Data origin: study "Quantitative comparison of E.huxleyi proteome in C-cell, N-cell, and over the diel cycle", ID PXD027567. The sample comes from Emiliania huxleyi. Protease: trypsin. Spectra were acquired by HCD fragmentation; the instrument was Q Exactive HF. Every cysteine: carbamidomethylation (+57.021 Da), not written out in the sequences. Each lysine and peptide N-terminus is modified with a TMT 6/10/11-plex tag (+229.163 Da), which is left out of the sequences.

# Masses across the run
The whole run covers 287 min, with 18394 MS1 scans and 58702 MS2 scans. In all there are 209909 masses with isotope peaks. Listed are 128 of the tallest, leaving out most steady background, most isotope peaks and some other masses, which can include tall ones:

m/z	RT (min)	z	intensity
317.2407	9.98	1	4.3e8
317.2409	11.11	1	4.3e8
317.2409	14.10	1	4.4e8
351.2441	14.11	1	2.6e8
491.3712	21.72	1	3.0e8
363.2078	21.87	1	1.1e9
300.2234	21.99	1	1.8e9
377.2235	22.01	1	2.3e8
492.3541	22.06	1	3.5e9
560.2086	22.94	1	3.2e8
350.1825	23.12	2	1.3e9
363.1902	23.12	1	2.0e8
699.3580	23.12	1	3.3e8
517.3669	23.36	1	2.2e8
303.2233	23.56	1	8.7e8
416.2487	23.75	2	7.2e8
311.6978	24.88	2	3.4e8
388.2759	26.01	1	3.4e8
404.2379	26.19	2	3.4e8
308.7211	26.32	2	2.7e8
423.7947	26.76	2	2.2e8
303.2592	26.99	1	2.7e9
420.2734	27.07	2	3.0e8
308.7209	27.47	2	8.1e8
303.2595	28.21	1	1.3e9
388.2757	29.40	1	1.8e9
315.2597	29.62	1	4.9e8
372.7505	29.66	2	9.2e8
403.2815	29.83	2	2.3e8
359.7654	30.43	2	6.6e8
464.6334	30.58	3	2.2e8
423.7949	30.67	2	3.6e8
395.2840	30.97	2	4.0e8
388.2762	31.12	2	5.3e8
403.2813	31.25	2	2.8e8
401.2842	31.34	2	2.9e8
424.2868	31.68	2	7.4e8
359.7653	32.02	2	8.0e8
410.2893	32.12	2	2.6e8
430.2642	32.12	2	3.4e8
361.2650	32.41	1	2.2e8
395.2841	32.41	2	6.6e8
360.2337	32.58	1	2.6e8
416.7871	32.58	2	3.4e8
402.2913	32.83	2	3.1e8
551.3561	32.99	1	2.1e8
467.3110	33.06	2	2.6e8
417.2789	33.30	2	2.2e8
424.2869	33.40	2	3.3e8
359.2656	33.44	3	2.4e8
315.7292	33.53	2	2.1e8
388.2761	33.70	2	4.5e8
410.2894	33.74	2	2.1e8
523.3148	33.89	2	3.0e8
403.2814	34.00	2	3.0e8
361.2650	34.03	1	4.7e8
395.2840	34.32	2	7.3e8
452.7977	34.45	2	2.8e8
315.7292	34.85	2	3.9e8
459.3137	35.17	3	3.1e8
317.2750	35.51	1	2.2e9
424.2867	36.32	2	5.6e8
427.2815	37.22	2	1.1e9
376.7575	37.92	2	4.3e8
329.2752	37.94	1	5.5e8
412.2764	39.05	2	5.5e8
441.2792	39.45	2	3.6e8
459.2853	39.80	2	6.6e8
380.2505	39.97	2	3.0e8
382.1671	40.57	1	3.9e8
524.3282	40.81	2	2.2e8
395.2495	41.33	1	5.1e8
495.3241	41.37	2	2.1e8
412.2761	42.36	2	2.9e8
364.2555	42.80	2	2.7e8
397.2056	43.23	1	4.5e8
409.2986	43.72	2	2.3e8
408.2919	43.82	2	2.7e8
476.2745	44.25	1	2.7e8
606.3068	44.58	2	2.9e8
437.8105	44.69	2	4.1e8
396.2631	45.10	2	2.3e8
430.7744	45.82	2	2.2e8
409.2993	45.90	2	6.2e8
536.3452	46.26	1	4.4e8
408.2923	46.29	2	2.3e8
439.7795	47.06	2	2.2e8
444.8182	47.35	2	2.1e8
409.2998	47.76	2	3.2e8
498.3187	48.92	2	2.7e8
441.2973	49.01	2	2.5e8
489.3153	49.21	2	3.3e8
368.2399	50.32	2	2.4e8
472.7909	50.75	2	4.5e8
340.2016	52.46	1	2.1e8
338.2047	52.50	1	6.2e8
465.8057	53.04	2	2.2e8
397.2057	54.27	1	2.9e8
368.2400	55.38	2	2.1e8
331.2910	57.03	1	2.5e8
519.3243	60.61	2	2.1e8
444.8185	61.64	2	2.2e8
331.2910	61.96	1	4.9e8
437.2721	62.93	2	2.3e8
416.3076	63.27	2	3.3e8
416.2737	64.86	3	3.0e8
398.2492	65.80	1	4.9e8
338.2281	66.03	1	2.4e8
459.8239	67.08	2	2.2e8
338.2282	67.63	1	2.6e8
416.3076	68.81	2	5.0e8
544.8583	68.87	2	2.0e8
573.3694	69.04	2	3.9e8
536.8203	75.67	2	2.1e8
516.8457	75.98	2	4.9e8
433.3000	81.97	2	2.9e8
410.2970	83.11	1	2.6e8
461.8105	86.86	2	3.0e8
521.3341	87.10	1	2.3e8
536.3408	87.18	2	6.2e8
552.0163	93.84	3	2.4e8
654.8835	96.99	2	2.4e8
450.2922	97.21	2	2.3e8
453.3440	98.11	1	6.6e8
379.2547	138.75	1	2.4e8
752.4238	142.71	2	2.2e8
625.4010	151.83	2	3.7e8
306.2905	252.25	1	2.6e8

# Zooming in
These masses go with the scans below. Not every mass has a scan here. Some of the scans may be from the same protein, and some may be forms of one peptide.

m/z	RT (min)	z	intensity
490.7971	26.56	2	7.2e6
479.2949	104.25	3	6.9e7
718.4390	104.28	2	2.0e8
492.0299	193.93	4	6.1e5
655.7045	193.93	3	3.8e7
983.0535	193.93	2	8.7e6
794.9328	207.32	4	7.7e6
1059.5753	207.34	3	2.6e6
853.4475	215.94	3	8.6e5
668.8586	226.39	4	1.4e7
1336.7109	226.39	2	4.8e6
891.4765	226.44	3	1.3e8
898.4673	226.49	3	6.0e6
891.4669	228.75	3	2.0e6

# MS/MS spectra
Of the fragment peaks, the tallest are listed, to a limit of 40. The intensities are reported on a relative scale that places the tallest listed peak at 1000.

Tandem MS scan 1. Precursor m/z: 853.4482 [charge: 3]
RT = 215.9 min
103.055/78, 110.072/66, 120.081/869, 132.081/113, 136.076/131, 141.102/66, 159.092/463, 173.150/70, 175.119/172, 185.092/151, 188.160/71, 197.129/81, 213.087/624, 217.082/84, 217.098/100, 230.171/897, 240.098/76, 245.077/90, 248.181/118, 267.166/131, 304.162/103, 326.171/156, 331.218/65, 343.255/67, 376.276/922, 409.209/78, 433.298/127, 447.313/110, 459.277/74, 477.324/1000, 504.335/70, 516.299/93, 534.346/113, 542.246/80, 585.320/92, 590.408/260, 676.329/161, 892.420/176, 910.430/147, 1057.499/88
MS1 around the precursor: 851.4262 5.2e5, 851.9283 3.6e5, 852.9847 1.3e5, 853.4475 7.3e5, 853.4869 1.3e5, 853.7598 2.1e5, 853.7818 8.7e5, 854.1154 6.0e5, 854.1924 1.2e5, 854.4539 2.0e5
Peak assignments: 376.276 (y1 +K) | 477.324 (y2 +T) | 590.408 (y3 +I) | 331.218 (b1 +T) | 459.277 (b2 +Q) | 516.299 (b3 +G) | 676.329 (b4 +C) | 910.430 (b6 +FS) | 1057.499 (b7 +F) | 892.420 (b6-H2O) | 185.092 (internal-PD-CO) | 213.087 (internal-PD) | 217.082 (internal-TD) | 245.077 (internal-DE) | 326.171 (internal-LPD) | 542.246 (internal-PDLTD) | 120.081 (immonium F) | 230.171 (cleaved tag)
Putative peptide: TQGCFSFLPDLTDEQITK (prob. 99%)
From: Multifunctional fusion protein (rbcS, Q4G3F3)

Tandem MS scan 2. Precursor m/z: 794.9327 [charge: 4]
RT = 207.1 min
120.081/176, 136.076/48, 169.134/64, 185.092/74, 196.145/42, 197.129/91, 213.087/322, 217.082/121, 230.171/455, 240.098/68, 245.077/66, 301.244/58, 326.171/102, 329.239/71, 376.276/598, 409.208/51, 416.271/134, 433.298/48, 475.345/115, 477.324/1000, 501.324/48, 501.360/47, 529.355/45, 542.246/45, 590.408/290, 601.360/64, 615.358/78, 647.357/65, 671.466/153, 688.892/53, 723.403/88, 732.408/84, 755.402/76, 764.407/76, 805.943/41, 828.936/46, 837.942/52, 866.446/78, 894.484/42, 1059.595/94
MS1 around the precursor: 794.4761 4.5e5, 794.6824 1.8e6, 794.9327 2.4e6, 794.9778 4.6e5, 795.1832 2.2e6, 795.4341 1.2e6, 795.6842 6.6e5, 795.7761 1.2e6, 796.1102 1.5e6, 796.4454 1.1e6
Peak assignments: 376.276 (y1 +K) | 477.324 (y2 +T) | 590.408 (y3 +I) | 647.357 (b7 2+) | 764.407 (b9 2+ +FS) | 837.942 (b10 2+ +F) | 894.484 (b11 2+ +L) | 755.402 (b9-H2O 2+) | 828.936 (b10-H2O 2+) | 185.092 (internal-PD-CO) | 213.087 (internal-PD) | 217.082 (internal-TD) | 245.077 (internal-DE) | 326.171 (internal-LPD) | 542.246 (internal-PDLTD) | 120.081 (immonium F) | 230.171 (cleaved tag)
Putative peptide: M[+15.9949]KLTQGCFSFLPDLTDEQITK via the M+1 peak (prob. 90%)
From: Multifunctional fusion protein (rbcS, Q4G3F3)

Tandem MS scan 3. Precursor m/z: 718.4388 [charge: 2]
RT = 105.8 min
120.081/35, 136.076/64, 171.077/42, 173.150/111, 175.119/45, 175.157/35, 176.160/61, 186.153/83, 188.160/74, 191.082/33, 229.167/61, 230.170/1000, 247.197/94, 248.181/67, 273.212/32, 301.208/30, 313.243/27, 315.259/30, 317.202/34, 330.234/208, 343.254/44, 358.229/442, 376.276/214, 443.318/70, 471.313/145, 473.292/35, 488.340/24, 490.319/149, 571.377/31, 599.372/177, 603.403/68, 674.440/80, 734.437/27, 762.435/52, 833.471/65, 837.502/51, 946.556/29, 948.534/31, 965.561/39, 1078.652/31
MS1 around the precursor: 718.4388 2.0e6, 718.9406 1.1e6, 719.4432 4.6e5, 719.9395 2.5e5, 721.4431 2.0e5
Peak assignments: 376.276 (y1 +K) | 490.319 (y2 +N) | 603.403 (y3 +L) | 674.440 (y4 +A) | 837.502 (y5 +Y) | 965.561 (y6 +Q) | 1078.652 (y7 +I) | 358.229 (b1 +Q) | 471.313 (b2 +I) | 599.372 (b3 +Q) | 762.435 (b4 +Y) | 833.471 (b5 +A) | 946.556 (b6 +L) | 473.292 (y2-NH3) | 948.534 (y6-NH3) | 330.234 (a1) | 443.318 (a2) | 571.377 (a3) | 734.437 (a4) | 136.076 (immonium Y) | 230.170 (cleaved tag)
Putative peptide: QIQYALNK (prob. 99%)
From: Multifunctional fusion protein (rbcS, Q4G3F3)

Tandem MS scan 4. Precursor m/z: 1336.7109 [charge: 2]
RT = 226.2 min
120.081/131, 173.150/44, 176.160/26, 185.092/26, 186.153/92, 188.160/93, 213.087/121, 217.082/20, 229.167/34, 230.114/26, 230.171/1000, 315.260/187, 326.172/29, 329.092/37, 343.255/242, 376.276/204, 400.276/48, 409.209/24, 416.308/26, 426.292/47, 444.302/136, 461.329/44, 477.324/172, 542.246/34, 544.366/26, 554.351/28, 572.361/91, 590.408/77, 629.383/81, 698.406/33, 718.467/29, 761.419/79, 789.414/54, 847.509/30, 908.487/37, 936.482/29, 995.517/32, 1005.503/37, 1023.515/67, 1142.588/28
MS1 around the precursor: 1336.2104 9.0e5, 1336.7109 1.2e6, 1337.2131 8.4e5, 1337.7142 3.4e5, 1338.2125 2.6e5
Peak assignments: 376.276 (y1 +K) | 477.324 (y2 +T) | 590.408 (y3 +I) | 718.467 (y4 +Q) | 847.509 (y5 +E) | 343.255 (b1 +L) | 444.302 (b2 +T) | 572.361 (b3 +Q) | 629.383 (b4 +G) | 789.414 (b5 +C) | 936.482 (b6 +F) | 1023.515 (b7 +S) | 426.292 (b2-H2O) | 554.351 (b3-H2O) | 1005.503 (b7-H2O) | 315.260 (a1) | 416.308 (a2) | 544.366 (a3) | 761.419 (a5) | 908.487 (a6) | 995.517 (a7) | 185.092 (internal-PD-CO) | 213.087 (internal-PD) | 217.082 (internal-TD) | 230.114 (internal-TQ) | 326.172 (internal-LPD) | 542.246 (internal-PDLTD) | 120.081 (immonium F) | 230.171 (cleaved tag)
Putative peptide: LTQGCFSFLPDLTDEQITK via the M+1 peak (prob. 99%)
From: Multifunctional fusion protein (rbcS, Q4G3F3)

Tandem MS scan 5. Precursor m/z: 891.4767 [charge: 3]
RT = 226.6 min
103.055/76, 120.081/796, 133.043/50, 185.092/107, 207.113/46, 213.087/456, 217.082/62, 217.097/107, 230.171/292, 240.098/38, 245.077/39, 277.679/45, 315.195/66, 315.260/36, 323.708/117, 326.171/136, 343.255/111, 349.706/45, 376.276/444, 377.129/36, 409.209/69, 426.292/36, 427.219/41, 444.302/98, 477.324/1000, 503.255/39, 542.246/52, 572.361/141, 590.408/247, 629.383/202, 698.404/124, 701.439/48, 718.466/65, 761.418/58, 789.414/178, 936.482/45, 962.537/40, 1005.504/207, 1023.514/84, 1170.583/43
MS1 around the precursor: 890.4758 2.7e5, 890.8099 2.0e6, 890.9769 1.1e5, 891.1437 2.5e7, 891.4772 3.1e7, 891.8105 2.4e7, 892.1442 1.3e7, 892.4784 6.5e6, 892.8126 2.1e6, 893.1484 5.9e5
Peak assignments: 376.276 (y1 +K) | 477.324 (y2 +T) | 590.408 (y3 +I) | 718.466 (y4 +Q) | 962.537 (y6 +DE) | 343.255 (b1 +L) | 444.302 (b2 +T) | 572.361 (b3 +Q) | 629.383 (b4 +G) | 789.414 (b5 +C) | 936.482 (b6 +F) | 1023.514 (b7 +S) | 1170.583 (b8 +F) | 701.439 (y4-NH3) | 426.292 (b2-H2O) | 1005.504 (b7-H2O) | 315.260 (a1) | 761.418 (a5) | 185.092 (internal-PD-CO) | 213.087 (internal-PD) | 217.082 (internal-TD) | 245.077 (internal-DE) | 326.171 (internal-LPD) | 427.219 (internal-PDLT) | 542.246 (internal-PDLTD) | 120.081 (immonium F) | 133.043 (immonium C(cam)) | 230.171 (cleaved tag)
Putative peptide: LTQGCFSFLPDLTDEQITK via the M+1 peak (prob. 99%)
From: Multifunctional fusion protein (rbcS, Q4G3F3)

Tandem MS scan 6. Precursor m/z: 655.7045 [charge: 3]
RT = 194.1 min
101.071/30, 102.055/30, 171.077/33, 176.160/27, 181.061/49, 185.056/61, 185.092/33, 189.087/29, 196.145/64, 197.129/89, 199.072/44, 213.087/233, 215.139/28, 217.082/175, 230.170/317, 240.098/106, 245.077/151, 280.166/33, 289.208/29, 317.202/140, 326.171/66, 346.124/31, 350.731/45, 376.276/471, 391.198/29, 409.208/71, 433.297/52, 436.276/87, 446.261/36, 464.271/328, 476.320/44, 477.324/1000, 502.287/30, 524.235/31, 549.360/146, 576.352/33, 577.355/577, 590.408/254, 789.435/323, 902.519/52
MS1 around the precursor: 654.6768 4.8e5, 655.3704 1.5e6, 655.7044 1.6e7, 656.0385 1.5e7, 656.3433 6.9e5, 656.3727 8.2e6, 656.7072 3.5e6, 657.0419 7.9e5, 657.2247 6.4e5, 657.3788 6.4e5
Against scan 1, the neutral mass is about 593.23 Da lighter. Recurring here: scan 1's y1, y2 and y3. Moved by the same mass: that scan's b6 to 317.202 (b1 here), b7 to 464.271 (b2 here).
Peak assignments: 376.276 (y1 +K) | 477.324 (y2 +T) | 590.408 (y3 +I) | 317.202 (b1 +S) | 464.271 (b2 +F) | 577.355 (b3 +L) | 789.435 (b5 +PD) | 902.519 (b6 +L) | 350.731 (y4-H2O 2+) | 446.261 (b2-H2O) | 289.208 (a1) | 436.276 (a2) | 549.360 (a3) | 185.092 (internal-PD-CO) | 189.087 (internal-TD-CO) | 197.129 (internal-LT-H2O) | 199.072 (internal-TD-H2O) | 213.087 (internal-PD) | 215.139 (internal-LT) | 217.082 (internal-TD) | 245.077 (internal-DE) | 326.171 (internal-LPD) | 346.124 (internal-TDE) | 101.071 (immonium Q) | 102.055 (immonium E) | 230.170 (cleaved tag)
Putative peptide: SFLPDLTDEQITK (prob. 99%)
From: Multifunctional fusion protein (rbcS, Q4G3F3)

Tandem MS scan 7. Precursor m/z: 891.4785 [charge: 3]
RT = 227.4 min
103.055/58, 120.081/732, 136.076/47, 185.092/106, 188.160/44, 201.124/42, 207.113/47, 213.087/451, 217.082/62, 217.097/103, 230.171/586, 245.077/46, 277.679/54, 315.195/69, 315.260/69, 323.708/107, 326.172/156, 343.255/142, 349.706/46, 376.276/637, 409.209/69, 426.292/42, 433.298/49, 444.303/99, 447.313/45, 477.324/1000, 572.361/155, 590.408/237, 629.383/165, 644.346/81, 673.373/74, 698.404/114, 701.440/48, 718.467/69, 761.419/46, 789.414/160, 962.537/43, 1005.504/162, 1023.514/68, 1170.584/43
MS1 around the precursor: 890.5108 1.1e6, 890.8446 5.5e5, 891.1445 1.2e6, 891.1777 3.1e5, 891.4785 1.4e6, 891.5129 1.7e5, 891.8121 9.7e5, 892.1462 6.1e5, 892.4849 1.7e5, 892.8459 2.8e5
Peak assignments: 376.276 (y1 +K) | 477.324 (y2 +T) | 590.408 (y3 +I) | 718.467 (y4 +Q) | 962.537 (y6 +DE) | 343.255 (b1 +L) | 444.303 (b2 +T) | 572.361 (b3 +Q) | 629.383 (b4 +G) | 789.414 (b5 +C) | 1023.514 (b7 +FS) | 1170.584 (b8 +F) | 701.440 (y4-NH3) | 426.292 (b2-H2O) | 1005.504 (b7-H2O) | 315.260 (a1) | 761.419 (a5) | 185.092 (internal-PD-CO) | 213.087 (internal-PD) | 217.082 (internal-TD) | 245.077 (internal-DE) | 326.172 (internal-LPD) | 120.081 (immonium F) | 230.171 (cleaved tag)
Putative peptide: LTQGCFSFLPDLTDEQITK via the M+1 peak (prob. 99%)
From: Multifunctional fusion protein (rbcS, Q4G3F3)

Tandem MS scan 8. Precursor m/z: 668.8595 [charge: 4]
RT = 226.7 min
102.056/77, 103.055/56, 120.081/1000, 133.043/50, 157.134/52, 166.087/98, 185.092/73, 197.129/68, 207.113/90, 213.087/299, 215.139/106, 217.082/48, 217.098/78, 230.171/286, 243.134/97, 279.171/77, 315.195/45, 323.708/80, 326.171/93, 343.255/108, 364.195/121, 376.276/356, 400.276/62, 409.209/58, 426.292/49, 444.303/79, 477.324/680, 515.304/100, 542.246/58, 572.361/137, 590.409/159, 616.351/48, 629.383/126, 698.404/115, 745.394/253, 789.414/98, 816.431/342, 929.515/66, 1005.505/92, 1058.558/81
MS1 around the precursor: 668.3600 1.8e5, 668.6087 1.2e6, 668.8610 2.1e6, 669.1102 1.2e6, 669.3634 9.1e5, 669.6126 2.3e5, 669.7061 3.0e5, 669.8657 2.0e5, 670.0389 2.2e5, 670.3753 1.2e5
Peak assignments: 376.276 (y1 +K) | 477.324 (y2 +T) | 590.409 (y3 +I) | 343.255 (b1 +L) | 444.303 (b2 +T) | 572.361 (b3 +Q) | 629.383 (b4 +G) | 789.414 (b5 +C) | 426.292 (b2-H2O) | 1005.505 (b7-H2O) | 185.092 (internal-PD-CO) | 197.129 (internal-LT-H2O) | 213.087 (internal-PD) | 215.139 (internal-LT) | 217.082 (internal-TD) | 326.171 (internal-LPD) | 542.246 (internal-PDLTD) | 102.056 (immonium E) | 120.081 (immonium F) | 133.043 (immonium C(cam)) | 230.171 (cleaved tag)
Putative peptide: LTQGCFSFLPDLTDEQITK via the M+1 peak (prob. 90%)
From: Multifunctional fusion protein (rbcS, Q4G3F3)

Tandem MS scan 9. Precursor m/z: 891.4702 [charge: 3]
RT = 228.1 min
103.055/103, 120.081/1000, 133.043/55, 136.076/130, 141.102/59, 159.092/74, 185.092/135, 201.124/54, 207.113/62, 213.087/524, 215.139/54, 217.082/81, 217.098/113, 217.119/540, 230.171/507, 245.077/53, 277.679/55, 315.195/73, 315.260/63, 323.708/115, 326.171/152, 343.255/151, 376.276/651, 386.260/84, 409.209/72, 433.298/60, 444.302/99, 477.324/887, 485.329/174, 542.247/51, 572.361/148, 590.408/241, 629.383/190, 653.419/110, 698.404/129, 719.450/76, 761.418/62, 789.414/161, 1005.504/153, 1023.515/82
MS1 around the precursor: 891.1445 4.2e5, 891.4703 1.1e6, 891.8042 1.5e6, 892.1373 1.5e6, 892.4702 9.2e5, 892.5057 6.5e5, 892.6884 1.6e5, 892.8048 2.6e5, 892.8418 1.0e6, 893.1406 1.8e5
Relative to scan 1, the neutral mass is about 114.07 Da heavier. The peaks in common include that scan's y1, y2 and y3.
Peak assignments: 376.276 (y1 +K) | 477.324 (y2 +T) | 590.408 (y3 +I) | 719.450 (y4 +Q[+0.9840]) | 343.255 (b1 +L) | 444.302 (b2 +T) | 572.361 (b3 +Q) | 629.383 (b4 +G) | 789.414 (b5 +C) | 1023.515 (b7 +FS) | 1005.504 (b7-H2O) | 315.260 (a1) | 761.418 (a5) | 185.092 (internal-PD-CO) | 213.087 (internal-PD) | 215.139 (internal-LT) | 217.082 (internal-TD) | 245.077 (internal-DE) | 326.171 (internal-LPD) | 542.247 (internal-PDLTD) | 120.081 (immonium F) | 133.043 (immonium C(cam)) | 230.171 (cleaved tag)
Putative peptide: LTQGCFSFLPDLTDEQ[+0.9840]ITK (prob. 98%)
From: Multifunctional fusion protein (rbcS, Q4G3F3)

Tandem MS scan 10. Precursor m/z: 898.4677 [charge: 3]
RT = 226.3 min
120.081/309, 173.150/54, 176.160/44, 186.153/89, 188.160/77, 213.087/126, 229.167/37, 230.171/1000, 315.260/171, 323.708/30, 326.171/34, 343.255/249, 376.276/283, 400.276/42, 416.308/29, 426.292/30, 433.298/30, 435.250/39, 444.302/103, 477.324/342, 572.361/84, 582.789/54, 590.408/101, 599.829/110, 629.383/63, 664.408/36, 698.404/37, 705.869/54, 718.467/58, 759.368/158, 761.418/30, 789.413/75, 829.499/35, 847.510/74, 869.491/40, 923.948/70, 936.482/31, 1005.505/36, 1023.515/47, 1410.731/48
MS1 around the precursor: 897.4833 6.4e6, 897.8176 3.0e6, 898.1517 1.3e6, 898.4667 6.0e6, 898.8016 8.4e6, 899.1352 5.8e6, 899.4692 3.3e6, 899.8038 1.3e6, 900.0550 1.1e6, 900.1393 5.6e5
Peak assignments: no ion series assigned
Putative peptide: unassigned

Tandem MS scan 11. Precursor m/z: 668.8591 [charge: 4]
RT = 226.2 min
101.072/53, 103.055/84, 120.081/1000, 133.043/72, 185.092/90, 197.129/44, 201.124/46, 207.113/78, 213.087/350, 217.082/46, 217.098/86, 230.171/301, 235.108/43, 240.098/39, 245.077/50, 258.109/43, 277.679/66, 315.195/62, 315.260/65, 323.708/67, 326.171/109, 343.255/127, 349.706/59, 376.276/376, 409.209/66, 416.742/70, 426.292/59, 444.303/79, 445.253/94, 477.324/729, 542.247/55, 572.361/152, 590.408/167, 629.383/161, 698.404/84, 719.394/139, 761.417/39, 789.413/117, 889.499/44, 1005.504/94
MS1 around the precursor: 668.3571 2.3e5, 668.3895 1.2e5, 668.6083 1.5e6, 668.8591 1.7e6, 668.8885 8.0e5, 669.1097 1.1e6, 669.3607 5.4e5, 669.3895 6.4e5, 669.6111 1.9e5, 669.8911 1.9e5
Peak assignments: 376.276 (y1 +K) | 477.324 (y2 +T) | 590.408 (y3 +I) | 343.255 (b1 +L) | 444.303 (b2 +T) | 572.361 (b3 +Q) | 629.383 (b4 +G) | 789.413 (b5 +C) | 426.292 (b2-H2O) | 1005.504 (b7-H2O) | 315.260 (a1) | 761.417 (a5) | 185.092 (internal-PD-CO) | 207.113 (internal-FS-CO) | 213.087 (internal-PD) | 217.082 (internal-TD) | 217.098 (internal-FS-H2O) | 235.108 (internal-FS) | 240.098 (internal-EQ-H2O) | 245.077 (internal-DE) | 258.109 (internal-EQ) | 326.171 (internal-LPD) | 542.247 (internal-PDLTD) | 101.072 (immonium Q) | 120.081 (immonium F) | 133.043 (immonium C(cam)) | 230.171 (cleaved tag)
Putative peptide: LTQGCFSFLPDLTDEQITK via the M+1 peak (prob. 90%)
From: Multifunctional fusion protein (rbcS, Q4G3F3)

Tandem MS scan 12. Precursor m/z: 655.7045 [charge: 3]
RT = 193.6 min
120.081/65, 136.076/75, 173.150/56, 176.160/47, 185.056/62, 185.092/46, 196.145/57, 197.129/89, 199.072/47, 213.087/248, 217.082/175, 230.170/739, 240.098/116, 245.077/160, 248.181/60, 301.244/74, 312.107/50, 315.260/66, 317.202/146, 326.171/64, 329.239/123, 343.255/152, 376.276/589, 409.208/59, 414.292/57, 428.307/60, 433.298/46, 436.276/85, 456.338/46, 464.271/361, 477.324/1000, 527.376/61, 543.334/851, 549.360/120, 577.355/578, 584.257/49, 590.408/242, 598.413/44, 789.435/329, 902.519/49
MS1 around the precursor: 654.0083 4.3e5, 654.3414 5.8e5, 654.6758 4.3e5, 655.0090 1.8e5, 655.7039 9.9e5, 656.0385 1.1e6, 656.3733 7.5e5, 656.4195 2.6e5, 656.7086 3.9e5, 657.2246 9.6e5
Same precursor as scan 6. Shared peaks include that scan's b1, b2, b3, b5, b6, y1, y2 and y3.
Peak assignments: 376.276 (y1 +K) | 477.324 (y2 +T) | 590.408 (y3 +I) | 317.202 (b1 +S) | 464.271 (b2 +F) | 577.355 (b3 +L) | 789.435 (b5 +PD) | 902.519 (b6 +L) | 436.276 (a2) | 549.360 (a3) | 185.092 (internal-PD-CO) | 199.072 (internal-TD-H2O) | 213.087 (internal-PD) | 217.082 (internal-TD) | 245.077 (internal-DE) | 326.171 (internal-LPD) | 120.081 (immonium F) | 230.170 (cleaved tag)
Putative peptide: SFLPDLTDEQITK (prob. 99%)
From: Multifunctional fusion protein (rbcS, Q4G3F3)

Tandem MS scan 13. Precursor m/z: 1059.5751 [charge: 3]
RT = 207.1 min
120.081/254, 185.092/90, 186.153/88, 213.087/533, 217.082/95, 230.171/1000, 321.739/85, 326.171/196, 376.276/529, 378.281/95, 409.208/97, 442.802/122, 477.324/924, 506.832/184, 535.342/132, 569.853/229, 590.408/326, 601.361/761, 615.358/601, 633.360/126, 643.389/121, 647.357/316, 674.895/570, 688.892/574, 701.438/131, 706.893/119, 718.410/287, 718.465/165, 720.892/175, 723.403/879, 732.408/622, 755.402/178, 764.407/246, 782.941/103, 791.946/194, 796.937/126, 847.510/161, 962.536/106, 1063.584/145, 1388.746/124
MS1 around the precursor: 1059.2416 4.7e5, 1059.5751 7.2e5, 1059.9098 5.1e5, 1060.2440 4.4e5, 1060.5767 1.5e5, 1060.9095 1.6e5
Peak assignments: 376.276 (y1 +K) | 477.324 (y2 +T) | 590.408 (y3 +I) | 718.465 (y4 +Q) | 847.510 (y5 +E) | 962.536 (y6 +D) | 1063.584 (y7 +T) | 1388.746 (y10 +PDL) | 647.357 (b7 2+) | 720.892 (b8 2+ +F) | 764.407 (b9 2+ +S) | 701.438 (y4-NH3) | 755.402 (b9-H2O 2+) | 326.171 (internal-LPD) | 120.081 (immonium F) | 230.171 (cleaved tag)
Putative peptide: M[+15.9949]KLTQGCFSFLPDLTDEQITK via the M+1 peak (prob. 99%)
From: Multifunctional fusion protein (rbcS, Q4G3F3)

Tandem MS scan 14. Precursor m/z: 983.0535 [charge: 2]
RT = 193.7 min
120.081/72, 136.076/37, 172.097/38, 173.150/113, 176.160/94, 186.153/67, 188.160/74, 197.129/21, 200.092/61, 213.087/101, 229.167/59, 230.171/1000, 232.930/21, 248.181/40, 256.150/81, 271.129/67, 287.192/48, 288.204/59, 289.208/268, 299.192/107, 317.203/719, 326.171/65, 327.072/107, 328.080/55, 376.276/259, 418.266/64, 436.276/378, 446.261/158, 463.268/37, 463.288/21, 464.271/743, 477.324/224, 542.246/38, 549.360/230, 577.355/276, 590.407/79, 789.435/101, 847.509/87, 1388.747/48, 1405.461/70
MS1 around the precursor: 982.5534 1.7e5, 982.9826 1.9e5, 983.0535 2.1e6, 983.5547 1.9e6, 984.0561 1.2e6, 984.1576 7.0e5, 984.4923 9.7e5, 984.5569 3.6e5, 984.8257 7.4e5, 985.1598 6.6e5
The same neutral mass as scan 6, at another charge and at about the same time. The peaks in common include scan 6's b1, b2, b3, b5, y1, y2 and y3.
Peak assignments: 376.276 (y1 +K) | 477.324 (y2 +T) | 590.407 (y3 +I) | 847.509 (y5 +EQ) | 1388.747 (y10) | 317.203 (b1 +S) | 464.271 (b2 +F) | 577.355 (b3 +L) | 789.435 (b5 +PD) | 446.261 (b2-H2O) | 289.208 (a1) | 436.276 (a2) | 549.360 (a3) | 213.087 (internal-PD) | 326.171 (internal-LPD) | 542.246 (internal-PDLTD) | 120.081 (immonium F) | 230.171 (cleaved tag)
Putative peptide: SFLPDLTDEQITK (prob. 99%)
From: Multifunctional fusion protein (rbcS, Q4G3F3)

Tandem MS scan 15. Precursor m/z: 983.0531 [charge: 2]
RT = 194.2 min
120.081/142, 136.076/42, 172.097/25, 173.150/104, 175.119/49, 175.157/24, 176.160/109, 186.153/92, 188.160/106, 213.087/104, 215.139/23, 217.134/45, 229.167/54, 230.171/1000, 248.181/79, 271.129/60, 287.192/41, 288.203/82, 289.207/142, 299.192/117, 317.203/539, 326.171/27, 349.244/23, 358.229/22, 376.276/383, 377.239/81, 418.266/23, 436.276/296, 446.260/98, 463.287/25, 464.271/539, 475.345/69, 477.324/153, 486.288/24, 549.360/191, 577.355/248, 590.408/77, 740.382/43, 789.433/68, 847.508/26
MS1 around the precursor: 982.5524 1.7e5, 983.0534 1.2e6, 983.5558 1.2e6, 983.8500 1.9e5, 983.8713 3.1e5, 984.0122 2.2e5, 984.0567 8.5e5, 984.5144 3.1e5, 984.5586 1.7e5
The same neutral mass as scan 6, at another charge and at about the same time. Recurring here: that scan's b1, b2, b3, b5, y1, y2 and y3.
Peak assignments: 376.276 (y1 +K) | 477.324 (y2 +T) | 590.408 (y3 +I) | 847.508 (y5 +EQ) | 317.203 (b1 +S) | 464.271 (b2 +F) | 577.355 (b3 +L) | 789.433 (b5 +PD) | 446.260 (b2-H2O) | 289.207 (a1) | 436.276 (a2) | 549.360 (a3) | 213.087 (internal-PD) | 215.139 (internal-LT) | 326.171 (internal-LPD) | 120.081 (immonium F) | 230.171 (cleaved tag)
Putative peptide: SFLPDLTDEQITK (prob. 99%)
From: Multifunctional fusion protein (rbcS, Q4G3F3)

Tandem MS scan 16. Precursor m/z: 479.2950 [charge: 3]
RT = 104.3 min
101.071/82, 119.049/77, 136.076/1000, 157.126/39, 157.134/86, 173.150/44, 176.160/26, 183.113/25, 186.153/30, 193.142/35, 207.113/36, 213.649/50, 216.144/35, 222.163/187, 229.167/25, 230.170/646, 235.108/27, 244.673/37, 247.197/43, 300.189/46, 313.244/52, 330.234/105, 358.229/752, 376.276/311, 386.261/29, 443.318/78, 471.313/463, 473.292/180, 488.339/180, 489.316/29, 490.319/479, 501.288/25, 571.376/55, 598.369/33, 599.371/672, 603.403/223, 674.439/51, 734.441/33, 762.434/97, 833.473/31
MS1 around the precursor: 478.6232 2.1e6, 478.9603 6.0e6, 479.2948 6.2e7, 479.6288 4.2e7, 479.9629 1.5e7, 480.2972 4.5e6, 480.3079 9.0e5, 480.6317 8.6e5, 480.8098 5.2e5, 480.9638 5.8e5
The same neutral mass as scan 3, at another charge. The peaks in common include scan 3's b2, b3, b4, b5, y1, y2, y3 and y4.
Peak assignments: 376.276 (y1 +K) | 490.319 (y2 +N) | 603.403 (y3 +L) | 674.439 (y4 +A) | 358.229 (b1 +Q) | 471.313 (b2 +I) | 599.371 (b3 +Q) | 762.434 (b4 +Y) | 833.473 (b5 +A) | 330.234 (a1) | 443.318 (a2) | 571.376 (a3) | 734.441 (a4) | 473.292 (prec-H2O 3+) | 207.113 (internal-YA-CO) | 235.108 (internal-YA) | 101.071 (immonium Q) | 136.076 (immonium Y) | 230.170 (cleaved tag)
Putative peptide: QIQYALNK (prob. 99%)
From: Multifunctional fusion protein (rbcS, Q4G3F3)

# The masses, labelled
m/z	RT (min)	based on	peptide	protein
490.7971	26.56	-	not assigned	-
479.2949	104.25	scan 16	QIQYALNK	rbcS
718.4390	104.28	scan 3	QIQYALNK	rbcS
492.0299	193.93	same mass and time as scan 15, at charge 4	SFLPDLTDEQITK	rbcS
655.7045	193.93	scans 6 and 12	SFLPDLTDEQITK	rbcS
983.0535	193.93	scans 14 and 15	SFLPDLTDEQITK	rbcS
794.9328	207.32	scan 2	M[+15.9949]KLTQGCFSFLPDLTDEQITK via the M+1 peak	rbcS
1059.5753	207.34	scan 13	M[+15.9949]KLTQGCFSFLPDLTDEQITK via the M+1 peak	rbcS
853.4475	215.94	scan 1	TQGCFSFLPDLTDEQITK	rbcS
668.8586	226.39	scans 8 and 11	LTQGCFSFLPDLTDEQITK via the M+1 peak	rbcS
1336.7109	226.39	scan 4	LTQGCFSFLPDLTDEQITK via the M+1 peak	rbcS
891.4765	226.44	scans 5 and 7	LTQGCFSFLPDLTDEQITK via the M+1 peak	rbcS
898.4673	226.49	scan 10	not assigned	-
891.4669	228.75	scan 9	LTQGCFSFLPDLTDEQ[+0.9840]ITK	rbcS

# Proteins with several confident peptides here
- Scans 1, 2, 3, 4, 5, 6, 7, 8, 9, 11, 12, 13, 14, 15 and 16: 5 peptides of Multifunctional fusion protein (rbcS, Q4G3F3). These scans cover residues 1-29 of its 139 residues.